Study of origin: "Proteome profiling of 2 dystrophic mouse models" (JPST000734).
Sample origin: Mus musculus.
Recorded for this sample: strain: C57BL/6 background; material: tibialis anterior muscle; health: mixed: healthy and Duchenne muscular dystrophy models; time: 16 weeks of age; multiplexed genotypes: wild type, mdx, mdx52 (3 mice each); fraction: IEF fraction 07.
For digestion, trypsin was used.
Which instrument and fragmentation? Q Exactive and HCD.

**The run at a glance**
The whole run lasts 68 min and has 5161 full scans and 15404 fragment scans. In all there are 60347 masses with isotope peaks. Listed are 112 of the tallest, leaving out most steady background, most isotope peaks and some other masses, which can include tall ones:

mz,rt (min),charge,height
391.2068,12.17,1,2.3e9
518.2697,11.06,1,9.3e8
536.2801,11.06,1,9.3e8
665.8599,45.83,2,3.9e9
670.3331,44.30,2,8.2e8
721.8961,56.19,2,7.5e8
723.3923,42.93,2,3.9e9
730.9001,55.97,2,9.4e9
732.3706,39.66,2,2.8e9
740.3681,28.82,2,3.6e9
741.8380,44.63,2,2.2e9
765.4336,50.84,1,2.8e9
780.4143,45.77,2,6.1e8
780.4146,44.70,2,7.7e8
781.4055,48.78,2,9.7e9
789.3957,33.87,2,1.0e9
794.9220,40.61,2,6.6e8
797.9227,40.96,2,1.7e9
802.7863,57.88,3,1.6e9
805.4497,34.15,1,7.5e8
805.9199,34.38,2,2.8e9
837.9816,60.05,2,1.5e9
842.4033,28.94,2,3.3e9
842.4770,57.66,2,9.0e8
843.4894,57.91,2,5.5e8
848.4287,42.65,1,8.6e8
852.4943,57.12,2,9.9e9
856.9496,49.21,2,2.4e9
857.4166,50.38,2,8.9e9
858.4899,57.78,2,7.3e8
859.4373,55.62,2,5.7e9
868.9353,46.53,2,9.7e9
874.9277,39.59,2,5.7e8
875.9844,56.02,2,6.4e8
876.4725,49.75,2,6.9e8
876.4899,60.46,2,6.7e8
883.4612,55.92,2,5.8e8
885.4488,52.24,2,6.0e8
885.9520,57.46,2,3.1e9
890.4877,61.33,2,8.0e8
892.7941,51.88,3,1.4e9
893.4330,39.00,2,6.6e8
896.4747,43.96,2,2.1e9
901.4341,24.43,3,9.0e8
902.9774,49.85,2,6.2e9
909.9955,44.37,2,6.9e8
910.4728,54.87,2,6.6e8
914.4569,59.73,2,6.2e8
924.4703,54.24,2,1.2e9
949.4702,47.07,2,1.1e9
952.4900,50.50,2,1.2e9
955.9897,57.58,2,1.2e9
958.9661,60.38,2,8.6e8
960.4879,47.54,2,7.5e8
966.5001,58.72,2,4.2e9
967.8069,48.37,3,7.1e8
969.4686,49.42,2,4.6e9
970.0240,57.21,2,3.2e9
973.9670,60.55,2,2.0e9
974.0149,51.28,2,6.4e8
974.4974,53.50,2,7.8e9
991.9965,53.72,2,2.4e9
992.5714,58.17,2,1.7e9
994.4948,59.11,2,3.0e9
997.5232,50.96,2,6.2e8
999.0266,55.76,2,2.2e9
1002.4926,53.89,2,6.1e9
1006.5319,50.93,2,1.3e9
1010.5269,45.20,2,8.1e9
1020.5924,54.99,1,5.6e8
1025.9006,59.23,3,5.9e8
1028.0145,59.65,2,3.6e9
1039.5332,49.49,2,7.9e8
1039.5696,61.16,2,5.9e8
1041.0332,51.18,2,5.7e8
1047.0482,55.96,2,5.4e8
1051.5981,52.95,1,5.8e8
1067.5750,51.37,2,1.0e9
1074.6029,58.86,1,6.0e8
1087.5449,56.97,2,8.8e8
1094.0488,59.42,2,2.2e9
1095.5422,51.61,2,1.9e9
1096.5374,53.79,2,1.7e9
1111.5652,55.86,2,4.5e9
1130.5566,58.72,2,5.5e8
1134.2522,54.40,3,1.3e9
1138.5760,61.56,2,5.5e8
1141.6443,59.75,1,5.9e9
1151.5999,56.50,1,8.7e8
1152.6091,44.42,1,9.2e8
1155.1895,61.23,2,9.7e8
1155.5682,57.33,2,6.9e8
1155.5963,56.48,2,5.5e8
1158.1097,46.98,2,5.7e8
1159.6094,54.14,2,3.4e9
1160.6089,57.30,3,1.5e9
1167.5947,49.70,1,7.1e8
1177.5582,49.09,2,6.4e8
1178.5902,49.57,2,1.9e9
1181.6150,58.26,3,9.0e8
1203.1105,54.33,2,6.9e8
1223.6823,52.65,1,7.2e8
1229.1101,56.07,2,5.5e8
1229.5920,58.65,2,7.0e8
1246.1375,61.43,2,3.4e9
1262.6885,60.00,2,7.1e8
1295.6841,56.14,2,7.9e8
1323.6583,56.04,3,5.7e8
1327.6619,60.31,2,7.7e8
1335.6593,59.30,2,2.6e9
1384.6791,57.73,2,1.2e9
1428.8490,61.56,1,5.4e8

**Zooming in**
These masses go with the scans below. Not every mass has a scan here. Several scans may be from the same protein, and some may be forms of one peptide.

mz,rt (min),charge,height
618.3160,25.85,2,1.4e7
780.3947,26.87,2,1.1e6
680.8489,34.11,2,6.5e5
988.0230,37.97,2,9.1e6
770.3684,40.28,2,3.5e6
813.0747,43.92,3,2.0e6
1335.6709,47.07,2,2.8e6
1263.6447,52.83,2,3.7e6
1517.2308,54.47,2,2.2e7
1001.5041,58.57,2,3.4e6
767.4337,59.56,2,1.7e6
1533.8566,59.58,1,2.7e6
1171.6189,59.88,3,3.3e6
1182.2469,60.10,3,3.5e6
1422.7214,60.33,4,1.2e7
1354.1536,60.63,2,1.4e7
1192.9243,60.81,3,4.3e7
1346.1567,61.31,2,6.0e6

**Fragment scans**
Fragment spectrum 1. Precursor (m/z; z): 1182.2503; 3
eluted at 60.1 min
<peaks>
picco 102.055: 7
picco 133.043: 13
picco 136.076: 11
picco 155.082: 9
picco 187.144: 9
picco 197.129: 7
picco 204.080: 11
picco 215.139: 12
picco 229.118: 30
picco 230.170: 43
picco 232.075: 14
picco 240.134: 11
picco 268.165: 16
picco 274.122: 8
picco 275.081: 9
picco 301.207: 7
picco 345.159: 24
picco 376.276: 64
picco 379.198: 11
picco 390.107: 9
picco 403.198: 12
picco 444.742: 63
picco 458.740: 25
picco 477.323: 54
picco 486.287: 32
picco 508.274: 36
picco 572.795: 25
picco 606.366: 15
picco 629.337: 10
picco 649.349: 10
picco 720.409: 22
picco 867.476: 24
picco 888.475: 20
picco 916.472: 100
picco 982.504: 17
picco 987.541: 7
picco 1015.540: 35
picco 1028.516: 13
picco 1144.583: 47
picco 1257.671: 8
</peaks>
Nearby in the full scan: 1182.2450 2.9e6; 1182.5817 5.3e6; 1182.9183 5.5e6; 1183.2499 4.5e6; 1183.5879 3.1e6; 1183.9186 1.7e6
Peaks accounted for: 102.055 immonium E, 133.043 immonium C(cam), 136.076 immonium Y, 187.144 internal TI-CO, 197.129 internal TI-H2O, 204.080 internal C[Carbamidomethyl]A-CO, 215.139 internal TI, 229.118 internal VE, 230.170 cleaved tag, 232.075 internal C[Carbamidomethyl]A, 274.122 internal IC[Carbamidomethyl], 275.081 internal C[Carbamidomethyl]N, 301.207 b1, 345.159 internal IC[Carbamidomethyl]A, 376.276 y1, 390.107 internal C[Carbamidomethyl]ND, 477.323 y2, 486.287 b3, 606.366 y3, 649.349 b4, 720.409 y4, 867.476 y5, 888.475 a7, 916.472 b7, 982.504 y6, 987.541 a8, 1015.540 b8, 1144.583 b9, 1257.671 b10
Likeliest peptide: [TMT6plex]-AGQYD[Dehydrated]GLVELATIC[Carbamidomethyl]ALC[Carbamidomethyl]NDSSLDFNETK[TMT6plex]
Confidence: weak
Other possibilities: none
Source protein: Sarcoplasmic/endoplasmic reticulum calcium ATPase 1 (Atp2a1, Q8R429), if the peptide is right

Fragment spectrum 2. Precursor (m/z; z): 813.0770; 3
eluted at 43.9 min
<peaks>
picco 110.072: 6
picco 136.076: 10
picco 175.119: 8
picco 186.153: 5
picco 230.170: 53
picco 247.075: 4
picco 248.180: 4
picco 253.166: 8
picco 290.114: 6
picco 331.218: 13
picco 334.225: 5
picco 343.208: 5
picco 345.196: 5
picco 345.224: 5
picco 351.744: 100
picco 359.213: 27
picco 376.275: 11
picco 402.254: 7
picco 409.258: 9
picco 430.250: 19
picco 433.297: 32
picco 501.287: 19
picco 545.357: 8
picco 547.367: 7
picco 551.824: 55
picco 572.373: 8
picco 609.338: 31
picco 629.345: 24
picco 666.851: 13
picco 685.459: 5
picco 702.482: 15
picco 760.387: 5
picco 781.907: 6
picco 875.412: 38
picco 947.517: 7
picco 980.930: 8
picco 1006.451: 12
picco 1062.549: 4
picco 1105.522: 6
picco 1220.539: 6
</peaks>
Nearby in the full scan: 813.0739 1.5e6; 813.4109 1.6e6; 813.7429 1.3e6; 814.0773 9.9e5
Peaks accounted for: 230.170 cleaved tag, 247.075 internal MD, 331.218 a1, 351.744 y4^2, 359.213 b1, 376.275 y1, 402.254 a2, 409.258 y5^2, 430.250 b2, 433.297 y2, 501.287 b3, 551.824 y8^2, 572.373 y3-NH3, 609.338 y9^2, 629.345 b4, 666.851 y10^2, 685.459 y4-NH3, 702.482 y4, 760.387 b5, 781.907 y12^2, 875.412 b6, 1006.451 b7, 1105.522 b8, 1220.539 b9
Likeliest peptide: [TMT6plex]-EAAQMDMVN[Deamidated]DGVEDLRGK[TMT6plex]
Confidence: very strong
Other possibilities: none
Source protein: Glutathione S-transferase P 1 (Gstp1, P19157)

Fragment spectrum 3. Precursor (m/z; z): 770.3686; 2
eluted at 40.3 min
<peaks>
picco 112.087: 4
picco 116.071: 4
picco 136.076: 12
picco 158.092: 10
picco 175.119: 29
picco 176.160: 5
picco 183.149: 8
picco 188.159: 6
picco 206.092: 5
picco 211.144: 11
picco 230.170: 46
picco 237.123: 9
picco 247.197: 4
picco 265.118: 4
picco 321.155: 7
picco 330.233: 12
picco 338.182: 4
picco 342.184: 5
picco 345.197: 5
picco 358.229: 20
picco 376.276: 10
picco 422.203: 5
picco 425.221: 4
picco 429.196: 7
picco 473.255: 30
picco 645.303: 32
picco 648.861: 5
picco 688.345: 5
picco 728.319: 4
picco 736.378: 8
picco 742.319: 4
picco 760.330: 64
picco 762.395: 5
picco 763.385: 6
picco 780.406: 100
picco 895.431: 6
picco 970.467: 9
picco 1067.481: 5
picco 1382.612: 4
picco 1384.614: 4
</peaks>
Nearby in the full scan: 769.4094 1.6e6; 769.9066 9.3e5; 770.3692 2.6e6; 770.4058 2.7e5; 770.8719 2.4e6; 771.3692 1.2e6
Peaks accounted for: 112.087 immonium R-NH3, 136.076 immonium Y, 158.092 y1-NH3, 175.119 y1, 183.149 internal PL-CO, 211.144 internal PL, 230.170 cleaved tag, 237.123 internal TY-CO, 265.118 internal TY, 321.155 y2-NH3, 330.233 a1, 338.182 y2, 342.184 y5^2, 358.229 b1, 422.203 y3-NH3, 473.255 b2, 645.303 b4, 742.319 b5-H2O, 760.330 b5, 762.395 y6-H2O, 763.385 y6-NH3, 780.406 y6, 895.431 y7, 970.467 b7, 1067.481 y9
Likeliest peptide: [TMT6plex]-QN[Deamidated]GDDPLMTYR
Confidence: very strong
Other possibilities: none
Source protein: Prelamin-A/C (Lmna, P48678)

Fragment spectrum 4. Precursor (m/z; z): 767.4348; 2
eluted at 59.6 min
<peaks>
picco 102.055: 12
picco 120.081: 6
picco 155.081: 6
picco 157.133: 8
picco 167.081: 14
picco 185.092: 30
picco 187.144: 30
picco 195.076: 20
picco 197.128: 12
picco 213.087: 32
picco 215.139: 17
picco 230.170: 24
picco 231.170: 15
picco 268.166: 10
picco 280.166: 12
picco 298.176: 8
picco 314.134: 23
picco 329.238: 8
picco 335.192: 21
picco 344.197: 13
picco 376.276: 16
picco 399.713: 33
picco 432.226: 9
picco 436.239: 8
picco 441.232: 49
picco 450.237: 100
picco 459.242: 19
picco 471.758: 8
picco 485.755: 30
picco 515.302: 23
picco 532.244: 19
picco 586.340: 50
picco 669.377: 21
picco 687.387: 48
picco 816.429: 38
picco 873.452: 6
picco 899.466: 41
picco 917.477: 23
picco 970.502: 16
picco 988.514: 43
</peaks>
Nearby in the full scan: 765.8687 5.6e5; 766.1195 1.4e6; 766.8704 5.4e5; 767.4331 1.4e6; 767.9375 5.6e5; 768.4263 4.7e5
Peaks accounted for: 102.055 immonium E, 230.170 cleaved tag, 231.170 y2, 329.238 b1, 515.302 b3, 586.340 b4, 669.377 b5-H2O, 687.387 b5, 816.429 b6, 899.466 b7-H2O, 917.477 b7, 970.502 b8-H2O, 988.514 b8
Likeliest peptide: [TMT6plex]-VGEATETALTTLV
Confidence: very strong
Other possibilities: none
Source protein: Sarcoplasmic/endoplasmic reticulum calcium ATPase 1 (Atp2a1, Q8R429)

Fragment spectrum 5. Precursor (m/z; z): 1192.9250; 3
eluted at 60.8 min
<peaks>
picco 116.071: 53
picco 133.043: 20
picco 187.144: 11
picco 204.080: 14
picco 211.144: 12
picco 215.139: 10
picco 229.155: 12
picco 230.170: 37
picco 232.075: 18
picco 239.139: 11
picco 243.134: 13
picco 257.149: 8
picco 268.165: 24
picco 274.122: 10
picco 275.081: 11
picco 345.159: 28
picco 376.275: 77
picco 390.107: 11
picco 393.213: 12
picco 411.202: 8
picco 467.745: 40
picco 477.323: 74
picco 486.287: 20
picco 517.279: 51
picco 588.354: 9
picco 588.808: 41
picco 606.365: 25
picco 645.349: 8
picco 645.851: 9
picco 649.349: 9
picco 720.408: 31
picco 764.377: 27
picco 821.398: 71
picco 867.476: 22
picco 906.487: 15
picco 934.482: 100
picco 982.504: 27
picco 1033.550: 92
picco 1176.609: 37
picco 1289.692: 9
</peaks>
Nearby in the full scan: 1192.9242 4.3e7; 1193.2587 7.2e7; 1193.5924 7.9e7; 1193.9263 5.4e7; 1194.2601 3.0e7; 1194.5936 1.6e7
Peaks accounted for: 133.043 immonium C(cam), 187.144 internal TI-CO, 204.080 internal C[Carbamidomethyl]A-CO, 215.139 internal TI, 229.155 internal E[Methyl]L-CO, 230.170 cleaved tag, 232.075 internal C[Carbamidomethyl]A, 239.139 internal E[Methyl]L-H2O, 243.134 internal VE[Methyl], 257.149 internal E[Methyl]L, 274.122 internal IC[Carbamidomethyl], 275.081 internal C[Carbamidomethyl]N, 345.159 internal IC[Carbamidomethyl]A, 376.275 y1, 390.107 internal C[Carbamidomethyl]ND, 477.323 y2, 486.287 b3, 588.354 y3-H2O, 606.365 y3, 649.349 b4, 720.408 y4, 764.377 b5, 821.398 b6, 867.476 y5, 906.487 a7, 934.482 b7, 982.504 y6, 1033.550 b8, 1176.609 b9, 1289.692 b10
Likeliest peptide: [TMT6plex]-AGQYDGLVE[Methyl]LATIC[Carbamidomethyl]ALC[Carbamidomethyl]NDSSLDFNETK[TMT6plex]
Confidence: strong
Other possibilities: none
Source protein: Sarcoplasmic/endoplasmic reticulum calcium ATPase 1 (Atp2a1, Q8R429)

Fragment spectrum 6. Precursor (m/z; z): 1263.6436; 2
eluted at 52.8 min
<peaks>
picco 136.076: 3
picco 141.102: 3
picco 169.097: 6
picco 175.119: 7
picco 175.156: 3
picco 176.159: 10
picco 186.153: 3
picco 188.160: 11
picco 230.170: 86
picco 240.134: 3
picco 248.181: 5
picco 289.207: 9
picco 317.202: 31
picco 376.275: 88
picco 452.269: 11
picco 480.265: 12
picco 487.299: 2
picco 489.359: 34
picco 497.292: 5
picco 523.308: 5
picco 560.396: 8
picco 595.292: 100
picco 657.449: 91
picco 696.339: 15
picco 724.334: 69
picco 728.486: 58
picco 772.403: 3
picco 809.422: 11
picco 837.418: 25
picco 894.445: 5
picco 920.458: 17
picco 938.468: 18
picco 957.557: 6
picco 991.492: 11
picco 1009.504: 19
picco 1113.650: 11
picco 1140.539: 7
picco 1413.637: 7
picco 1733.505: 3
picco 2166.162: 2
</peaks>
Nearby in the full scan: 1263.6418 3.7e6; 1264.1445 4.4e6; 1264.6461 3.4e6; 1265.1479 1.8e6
Peaks accounted for: 136.076 immonium Y, 141.102 internal AP-CO, 169.097 internal AP, 230.170 cleaved tag, 240.134 internal APA, 289.207 a1, 317.202 b1, 376.275 y1, 452.269 a2, 480.265 b2, 489.359 y2, 560.396 y3, 595.292 b3, 657.449 y4, 696.339 a4, 724.334 b4, 728.486 y5, 809.422 a5, 837.418 b5, 920.458 b6-H2O, 938.468 b6, 957.557 y7, 991.492 b7-H2O, 1009.504 b7, 1113.650 y9, 1140.539 b8, 1413.637 b11
Likeliest peptide: [TMT6plex]-SYDEITAMTGDGVNDAPALK[TMT6plex]
Confidence: very strong
Other possibilities: none
Source protein: Sarcoplasmic/endoplasmic reticulum calcium ATPase 1 (Atp2a1, Q8R429)

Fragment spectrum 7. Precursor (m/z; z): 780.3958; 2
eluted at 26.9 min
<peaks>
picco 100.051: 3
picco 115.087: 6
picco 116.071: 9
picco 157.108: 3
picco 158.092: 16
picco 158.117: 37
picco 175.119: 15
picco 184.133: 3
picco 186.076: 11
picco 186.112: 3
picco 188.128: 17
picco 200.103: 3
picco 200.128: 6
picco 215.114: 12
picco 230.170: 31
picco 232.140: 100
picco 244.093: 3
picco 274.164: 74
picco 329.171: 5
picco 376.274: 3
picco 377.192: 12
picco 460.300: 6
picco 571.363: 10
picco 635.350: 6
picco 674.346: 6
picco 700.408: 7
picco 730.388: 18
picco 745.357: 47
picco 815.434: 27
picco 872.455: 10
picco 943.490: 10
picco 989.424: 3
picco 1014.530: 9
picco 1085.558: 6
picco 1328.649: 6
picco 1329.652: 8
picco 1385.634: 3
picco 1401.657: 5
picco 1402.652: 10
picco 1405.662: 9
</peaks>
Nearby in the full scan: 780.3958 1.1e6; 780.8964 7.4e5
Peaks accounted for: 157.108 y1-H2O, 158.092 y1-NH3, 175.119 y1, 200.103 internal AQ, 215.114 y2-NH3, 230.170 cleaved tag, 232.140 y2, 244.093 internal QD, 571.363 b2, 700.408 b3, 745.357 y8, 815.434 b4, 872.455 b5, 943.490 b6, 989.424 y10, 1014.530 b7, 1085.558 b8, 1328.649 b10, 1329.652 b10+i
Likeliest peptide: [TMT6plex]-IK[Succinyl]EDGAAAQDGR
Confidence: strong
Other possibilities: none
Source protein: Cytochrome c oxidase assembly protein COX16 homolog, mitochondrial (S2bpcox16, E9PVN6)

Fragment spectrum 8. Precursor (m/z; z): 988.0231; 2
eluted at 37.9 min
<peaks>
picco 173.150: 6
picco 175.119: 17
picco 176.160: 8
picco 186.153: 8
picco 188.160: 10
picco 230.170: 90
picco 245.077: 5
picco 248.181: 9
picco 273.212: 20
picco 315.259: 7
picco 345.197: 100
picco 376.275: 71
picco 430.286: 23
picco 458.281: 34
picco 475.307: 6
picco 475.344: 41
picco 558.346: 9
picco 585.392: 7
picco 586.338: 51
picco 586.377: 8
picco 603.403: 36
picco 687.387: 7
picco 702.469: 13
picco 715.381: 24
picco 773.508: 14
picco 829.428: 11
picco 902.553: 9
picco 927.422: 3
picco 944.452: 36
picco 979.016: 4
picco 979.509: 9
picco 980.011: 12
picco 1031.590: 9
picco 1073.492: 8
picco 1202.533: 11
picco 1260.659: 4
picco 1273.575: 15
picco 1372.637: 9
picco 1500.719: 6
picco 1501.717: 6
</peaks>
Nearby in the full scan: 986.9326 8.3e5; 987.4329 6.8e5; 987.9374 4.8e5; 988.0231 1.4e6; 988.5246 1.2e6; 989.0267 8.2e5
Peaks accounted for: 230.170 cleaved tag, 245.077 internal DE, 345.197 b1, 376.275 y1, 430.286 a2, 458.281 b2, 475.344 y2, 558.346 a3, 585.392 y3-H2O, 586.338 b3, 586.377 y3-NH3, 603.403 y3, 687.387 a4, 702.469 y4, 715.381 b4, 773.508 y5, 829.428 b5, 902.553 y6, 927.422 b6-NH3, 944.452 b6, 979.016 precursor-H2O^2, 979.509 precursor-NH3^2, 980.011 precursor-NH3^2+i, 1031.590 y7, 1073.492 b7, 1202.533 b8, 1260.659 y9, 1273.575 b9, 1372.637 b10
Likeliest peptide: [TMT6plex]-DIQENDEEAVQVK[TMT6plex]
Confidence: very strong
Other possibilities: none
Source protein: 26S proteasome non-ATPase regulatory subunit 11 (Psmd11, Q8BG32)

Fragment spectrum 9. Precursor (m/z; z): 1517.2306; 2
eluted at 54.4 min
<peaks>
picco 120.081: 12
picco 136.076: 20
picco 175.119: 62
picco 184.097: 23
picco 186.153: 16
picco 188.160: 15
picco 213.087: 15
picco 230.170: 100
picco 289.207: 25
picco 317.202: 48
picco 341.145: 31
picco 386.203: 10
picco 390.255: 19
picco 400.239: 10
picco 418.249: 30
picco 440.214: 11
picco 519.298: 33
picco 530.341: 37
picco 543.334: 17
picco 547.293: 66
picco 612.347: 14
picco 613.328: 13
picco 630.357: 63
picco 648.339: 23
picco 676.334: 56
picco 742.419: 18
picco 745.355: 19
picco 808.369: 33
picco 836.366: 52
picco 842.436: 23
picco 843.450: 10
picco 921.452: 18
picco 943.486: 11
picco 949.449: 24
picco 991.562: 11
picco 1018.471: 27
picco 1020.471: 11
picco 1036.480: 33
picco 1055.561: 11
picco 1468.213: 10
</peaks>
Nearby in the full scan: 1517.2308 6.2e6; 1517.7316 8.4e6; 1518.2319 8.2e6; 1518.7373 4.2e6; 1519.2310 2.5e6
Peaks accounted for: 120.081 immonium F, 136.076 immonium Y, 175.119 y1, 213.087 internal PD, 230.170 cleaved tag, 289.207 a1, 317.202 b1, 341.145 internal PDQ, 386.203 y2-NH3, 390.255 a2, 400.239 b2-H2O, 418.249 b2, 440.214 internal PDQV, 519.298 a3, 547.293 b3, 612.347 y4-H2O, 613.328 y4-NH3, 630.357 y4, 648.339 a4, 676.334 b4, 808.369 a5, 836.366 b5, 842.436 y6, 921.452 a6, 943.486 y7, 949.449 b6, 1018.471 b7-H2O, 1036.480 b7
Likeliest peptide: [TMT6plex]-STEEC[Carbamidomethyl]LSYFGVSETTGLTPDQVK[Succinyl]R
Confidence: weak
Other possibilities: none
Source protein: Sarcoplasmic/endoplasmic reticulum calcium ATPase 1 (Atp2a1, Q8R429), if the peptide is right

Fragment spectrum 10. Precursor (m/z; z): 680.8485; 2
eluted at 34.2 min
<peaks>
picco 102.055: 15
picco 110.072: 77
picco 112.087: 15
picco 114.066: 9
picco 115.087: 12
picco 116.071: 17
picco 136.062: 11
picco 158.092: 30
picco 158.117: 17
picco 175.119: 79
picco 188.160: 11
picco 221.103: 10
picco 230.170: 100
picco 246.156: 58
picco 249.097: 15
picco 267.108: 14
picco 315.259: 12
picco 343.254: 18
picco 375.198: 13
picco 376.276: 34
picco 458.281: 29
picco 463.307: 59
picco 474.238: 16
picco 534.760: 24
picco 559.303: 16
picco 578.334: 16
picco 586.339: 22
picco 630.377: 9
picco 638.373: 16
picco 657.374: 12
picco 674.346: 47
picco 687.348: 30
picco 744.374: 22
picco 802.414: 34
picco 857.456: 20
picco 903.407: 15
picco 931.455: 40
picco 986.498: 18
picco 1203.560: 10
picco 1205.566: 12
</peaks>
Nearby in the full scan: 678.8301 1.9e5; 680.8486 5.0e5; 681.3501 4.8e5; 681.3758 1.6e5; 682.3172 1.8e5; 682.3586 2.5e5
Peaks accounted for: 102.055 immonium E, 112.087 immonium R-NH3, 158.092 y1-NH3, 175.119 y1, 230.170 cleaved tag, 246.156 y2, 315.259 a1, 343.254 b1, 375.198 y3, 458.281 b2, 674.346 y6, 687.348 b4, 744.374 b5, 857.456 b6, 903.407 y8, 986.498 b7
Likeliest peptide: [TMT6plex]-LN[Deamidated]NDGLEEAR
Confidence: very strong
Other possibilities: none
Source protein: Bisphosphoglycerate mutase (Bpgm, P15327)

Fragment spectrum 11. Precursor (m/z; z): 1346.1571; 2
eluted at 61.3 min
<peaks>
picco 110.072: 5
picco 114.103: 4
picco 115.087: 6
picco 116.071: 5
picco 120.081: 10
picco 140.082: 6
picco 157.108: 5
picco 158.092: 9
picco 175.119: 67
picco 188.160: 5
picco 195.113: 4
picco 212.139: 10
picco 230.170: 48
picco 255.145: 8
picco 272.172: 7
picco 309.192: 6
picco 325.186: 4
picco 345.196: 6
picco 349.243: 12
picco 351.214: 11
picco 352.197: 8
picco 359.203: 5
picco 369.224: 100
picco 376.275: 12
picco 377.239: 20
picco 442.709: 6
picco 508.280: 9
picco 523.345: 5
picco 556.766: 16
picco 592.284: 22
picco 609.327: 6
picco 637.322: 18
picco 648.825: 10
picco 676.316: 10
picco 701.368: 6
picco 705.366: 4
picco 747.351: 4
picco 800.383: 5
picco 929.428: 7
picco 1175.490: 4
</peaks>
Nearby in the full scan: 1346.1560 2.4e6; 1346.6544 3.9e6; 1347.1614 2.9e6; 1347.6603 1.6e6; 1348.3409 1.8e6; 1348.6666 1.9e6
Peaks accounted for: 120.081 immonium F, 157.108 y1-H2O, 158.092 y1-NH3, 175.119 y1, 195.113 internal PP, 230.170 cleaved tag, 255.145 y2-NH3, 272.172 y2, 349.243 a1, 351.214 y3-H2O, 352.197 y3-NH3, 369.224 y3, 377.239 b1, 508.280 b2, 609.327 a3, 637.322 b3, 800.383 b4, 929.428 b5, 1175.490 b7
Likeliest peptide: [TMT6plex]-FMEYEMDLTFVGVVGM[Oxidation]LDPPR
Confidence: moderate
Other possibilities: [TMT6plex]-FMEYEM[Oxidation]DLTFVGVVGMLDPPR (very weak)
The peaks do not settle the modification site.
Source protein: Sarcoplasmic/endoplasmic reticulum calcium ATPase 1 (Atp2a1, Q8R429)

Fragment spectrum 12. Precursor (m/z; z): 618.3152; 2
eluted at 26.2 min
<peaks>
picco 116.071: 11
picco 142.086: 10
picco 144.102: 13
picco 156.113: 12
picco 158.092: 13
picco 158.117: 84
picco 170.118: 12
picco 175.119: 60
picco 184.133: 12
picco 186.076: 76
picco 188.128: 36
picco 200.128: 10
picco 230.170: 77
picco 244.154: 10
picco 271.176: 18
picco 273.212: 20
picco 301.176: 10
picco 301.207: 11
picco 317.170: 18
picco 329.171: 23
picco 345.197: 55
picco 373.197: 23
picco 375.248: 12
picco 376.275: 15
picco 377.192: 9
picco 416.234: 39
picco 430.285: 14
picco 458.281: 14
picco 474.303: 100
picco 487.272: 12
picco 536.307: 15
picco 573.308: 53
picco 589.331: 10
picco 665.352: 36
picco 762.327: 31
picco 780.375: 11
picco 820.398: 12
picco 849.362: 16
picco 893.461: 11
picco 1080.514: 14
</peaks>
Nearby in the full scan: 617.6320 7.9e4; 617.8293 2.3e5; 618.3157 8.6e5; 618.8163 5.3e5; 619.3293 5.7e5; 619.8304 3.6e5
Peaks accounted for: 158.092 y1-NH3, 175.119 y1, 230.170 cleaved tag, 271.176 y2-NH3, 273.212 a1, 301.207 b1, 416.234 b2, 474.303 y4, 487.272 b3, 589.331 y5, 762.327 b5, 820.398 y7, 849.362 b6
Likeliest peptide: [TMT6plex]-AN[Deamidated]AC[Carbamidomethyl]N[Deamidated]SVIR
Confidence: very strong
Other possibilities: none
Source protein: Sarcoplasmic/endoplasmic reticulum calcium ATPase 1 (Atp2a1, Q8R429)

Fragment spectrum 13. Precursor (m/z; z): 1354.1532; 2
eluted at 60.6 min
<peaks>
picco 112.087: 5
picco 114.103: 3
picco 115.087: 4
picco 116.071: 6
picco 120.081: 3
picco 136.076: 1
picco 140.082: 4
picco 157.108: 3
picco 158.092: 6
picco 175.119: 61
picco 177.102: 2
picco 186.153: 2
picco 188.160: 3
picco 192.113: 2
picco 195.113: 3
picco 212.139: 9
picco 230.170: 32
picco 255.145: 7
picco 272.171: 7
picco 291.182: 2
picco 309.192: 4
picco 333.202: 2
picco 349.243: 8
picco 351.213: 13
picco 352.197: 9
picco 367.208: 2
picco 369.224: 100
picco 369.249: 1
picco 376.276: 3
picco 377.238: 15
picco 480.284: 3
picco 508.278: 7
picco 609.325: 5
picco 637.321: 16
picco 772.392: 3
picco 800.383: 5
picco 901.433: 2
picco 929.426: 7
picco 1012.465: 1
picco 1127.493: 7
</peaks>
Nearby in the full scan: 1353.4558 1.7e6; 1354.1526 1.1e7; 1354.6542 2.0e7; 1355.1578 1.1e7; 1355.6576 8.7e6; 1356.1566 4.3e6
Peaks accounted for: 112.087 immonium R-NH3, 120.081 immonium F, 136.076 immonium Y, 157.108 y1-H2O, 158.092 y1-NH3, 175.119 y1, 195.113 internal PP, 230.170 cleaved tag, 255.145 y2-NH3, 272.171 y2, 349.243 a1, 351.213 y3-H2O, 352.197 y3-NH3, 369.224 y3, 377.238 b1, 480.284 a2, 508.278 b2, 609.325 a3, 637.321 b3, 772.392 a4, 800.383 b4, 901.433 a5, 929.426 b5, 1012.465 b6-CH4SO, 1127.493 b7-CH4SO
Likeliest peptide: [TMT6plex]-FMEYEM[Oxidation]DLTFVGVVGM[Oxidation]LDPPR
Confidence: strong
Other possibilities: none
Source protein: Sarcoplasmic/endoplasmic reticulum calcium ATPase 1 (Atp2a1, Q8R429)

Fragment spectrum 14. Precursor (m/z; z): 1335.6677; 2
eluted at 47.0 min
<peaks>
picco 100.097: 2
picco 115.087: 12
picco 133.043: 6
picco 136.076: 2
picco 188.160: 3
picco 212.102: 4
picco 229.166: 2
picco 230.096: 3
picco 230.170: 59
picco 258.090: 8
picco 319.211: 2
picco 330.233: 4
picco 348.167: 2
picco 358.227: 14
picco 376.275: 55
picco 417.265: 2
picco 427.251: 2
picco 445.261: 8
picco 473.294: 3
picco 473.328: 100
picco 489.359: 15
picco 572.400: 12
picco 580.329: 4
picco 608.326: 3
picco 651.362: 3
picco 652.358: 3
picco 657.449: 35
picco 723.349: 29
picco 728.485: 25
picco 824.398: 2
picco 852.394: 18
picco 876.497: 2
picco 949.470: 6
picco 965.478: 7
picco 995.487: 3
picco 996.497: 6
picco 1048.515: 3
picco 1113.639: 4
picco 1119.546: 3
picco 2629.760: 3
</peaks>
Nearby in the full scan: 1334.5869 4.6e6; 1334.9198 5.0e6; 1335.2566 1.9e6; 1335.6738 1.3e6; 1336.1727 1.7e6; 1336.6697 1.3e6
Against scan 6, the neutral mass is about 144.05 Da heavier. The peaks in common include scan 6's y1, y2, y4, y5 and y9.
Peaks accounted for: 136.076 immonium Y, 230.170 cleaved tag, 330.233 a1, 358.227 b1, 376.275 y1, 417.265 a2, 427.251 b2-H2O, 445.261 b2, 489.359 y2, 580.329 a3, 608.326 b3, 657.449 y4, 723.349 b4, 728.485 y5, 824.398 a5, 852.394 b5, 965.478 b6, 1048.515 b7-H2O, 1113.639 y9, 1119.546 b8-H2O
Likeliest peptide: [TMT6plex]-QSYDEITAM[Oxidation]TGDGVNDAPALK[TMT6plex]
Confidence: very strong
Other possibilities: none
Source protein: Sarcoplasmic/endoplasmic reticulum calcium ATPase 1 (Atp2a1, Q8R429)

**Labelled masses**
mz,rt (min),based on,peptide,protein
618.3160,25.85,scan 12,[TMT6plex]-AN[Deamidated]AC[Carbamidomethyl]N[Deamidated]SVIR,Atp2a1
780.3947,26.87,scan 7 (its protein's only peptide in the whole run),[TMT6plex]-IK[Succinyl]EDGAAAQDGR,S2bpcox16 (rests on one peptide)
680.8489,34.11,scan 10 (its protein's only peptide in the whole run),[TMT6plex]-LN[Deamidated]NDGLEEAR,Bpgm (rests on one peptide)
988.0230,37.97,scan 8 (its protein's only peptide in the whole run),[TMT6plex]-DIQENDEEAVQVK[TMT6plex],Psmd11 (rests on one peptide)
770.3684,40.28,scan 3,[TMT6plex]-QN[Deamidated]GDDPLMTYR,Lmna
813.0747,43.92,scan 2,[TMT6plex]-EAAQMDMVN[Deamidated]DGVEDLRGK[TMT6plex],Gstp1
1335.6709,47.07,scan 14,[TMT6plex]-QSYDEITAM[Oxidation]TGDGVNDAPALK[TMT6plex],Atp2a1
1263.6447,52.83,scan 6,[TMT6plex]-SYDEITAMTGDGVNDAPALK[TMT6plex],Atp2a1
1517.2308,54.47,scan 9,[TMT6plex]-STEEC[Carbamidomethyl]LSYFGVSETTGLTPDQVK[Succinyl]R (only a guess),"Atp2a1, if the peptide is right"
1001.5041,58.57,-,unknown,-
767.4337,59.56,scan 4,[TMT6plex]-VGEATETALTTLV,Atp2a1
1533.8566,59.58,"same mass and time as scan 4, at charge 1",[TMT6plex]-VGEATETALTTLV,Atp2a1
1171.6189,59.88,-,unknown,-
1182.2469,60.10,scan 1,[TMT6plex]-AGQYD[Dehydrated]GLVELATIC[Carbamidomethyl]ALC[Carbamidomethyl]NDSSLDFNETK[TMT6plex] (only a guess),"Atp2a1, if the peptide is right"
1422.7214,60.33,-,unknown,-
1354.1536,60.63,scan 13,[TMT6plex]-FMEYEM[Oxidation]DLTFVGVVGM[Oxidation]LDPPR,Atp2a1
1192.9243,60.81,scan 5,[TMT6plex]-AGQYDGLVE[Methyl]LATIC[Carbamidomethyl]ALC[Carbamidomethyl]NDSSLDFNETK[TMT6plex],Atp2a1
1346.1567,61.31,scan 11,[TMT6plex]-FMEYEMDLTFVGVVGM[Oxidation]LDPPR (site uncertain),Atp2a1

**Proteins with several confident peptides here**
- Scans 4, 5, 6, 11, 12, 13 and 14: 6 peptides of Sarcoplasmic/endoplasmic reticulum calcium ATPase 1 (Atp2a1, Q8R429). These scans cover residues 404-431, 437-449, 468-476, 584-604 and 692-712 of its 994 residues. Scans 1 and 9 may belong here too.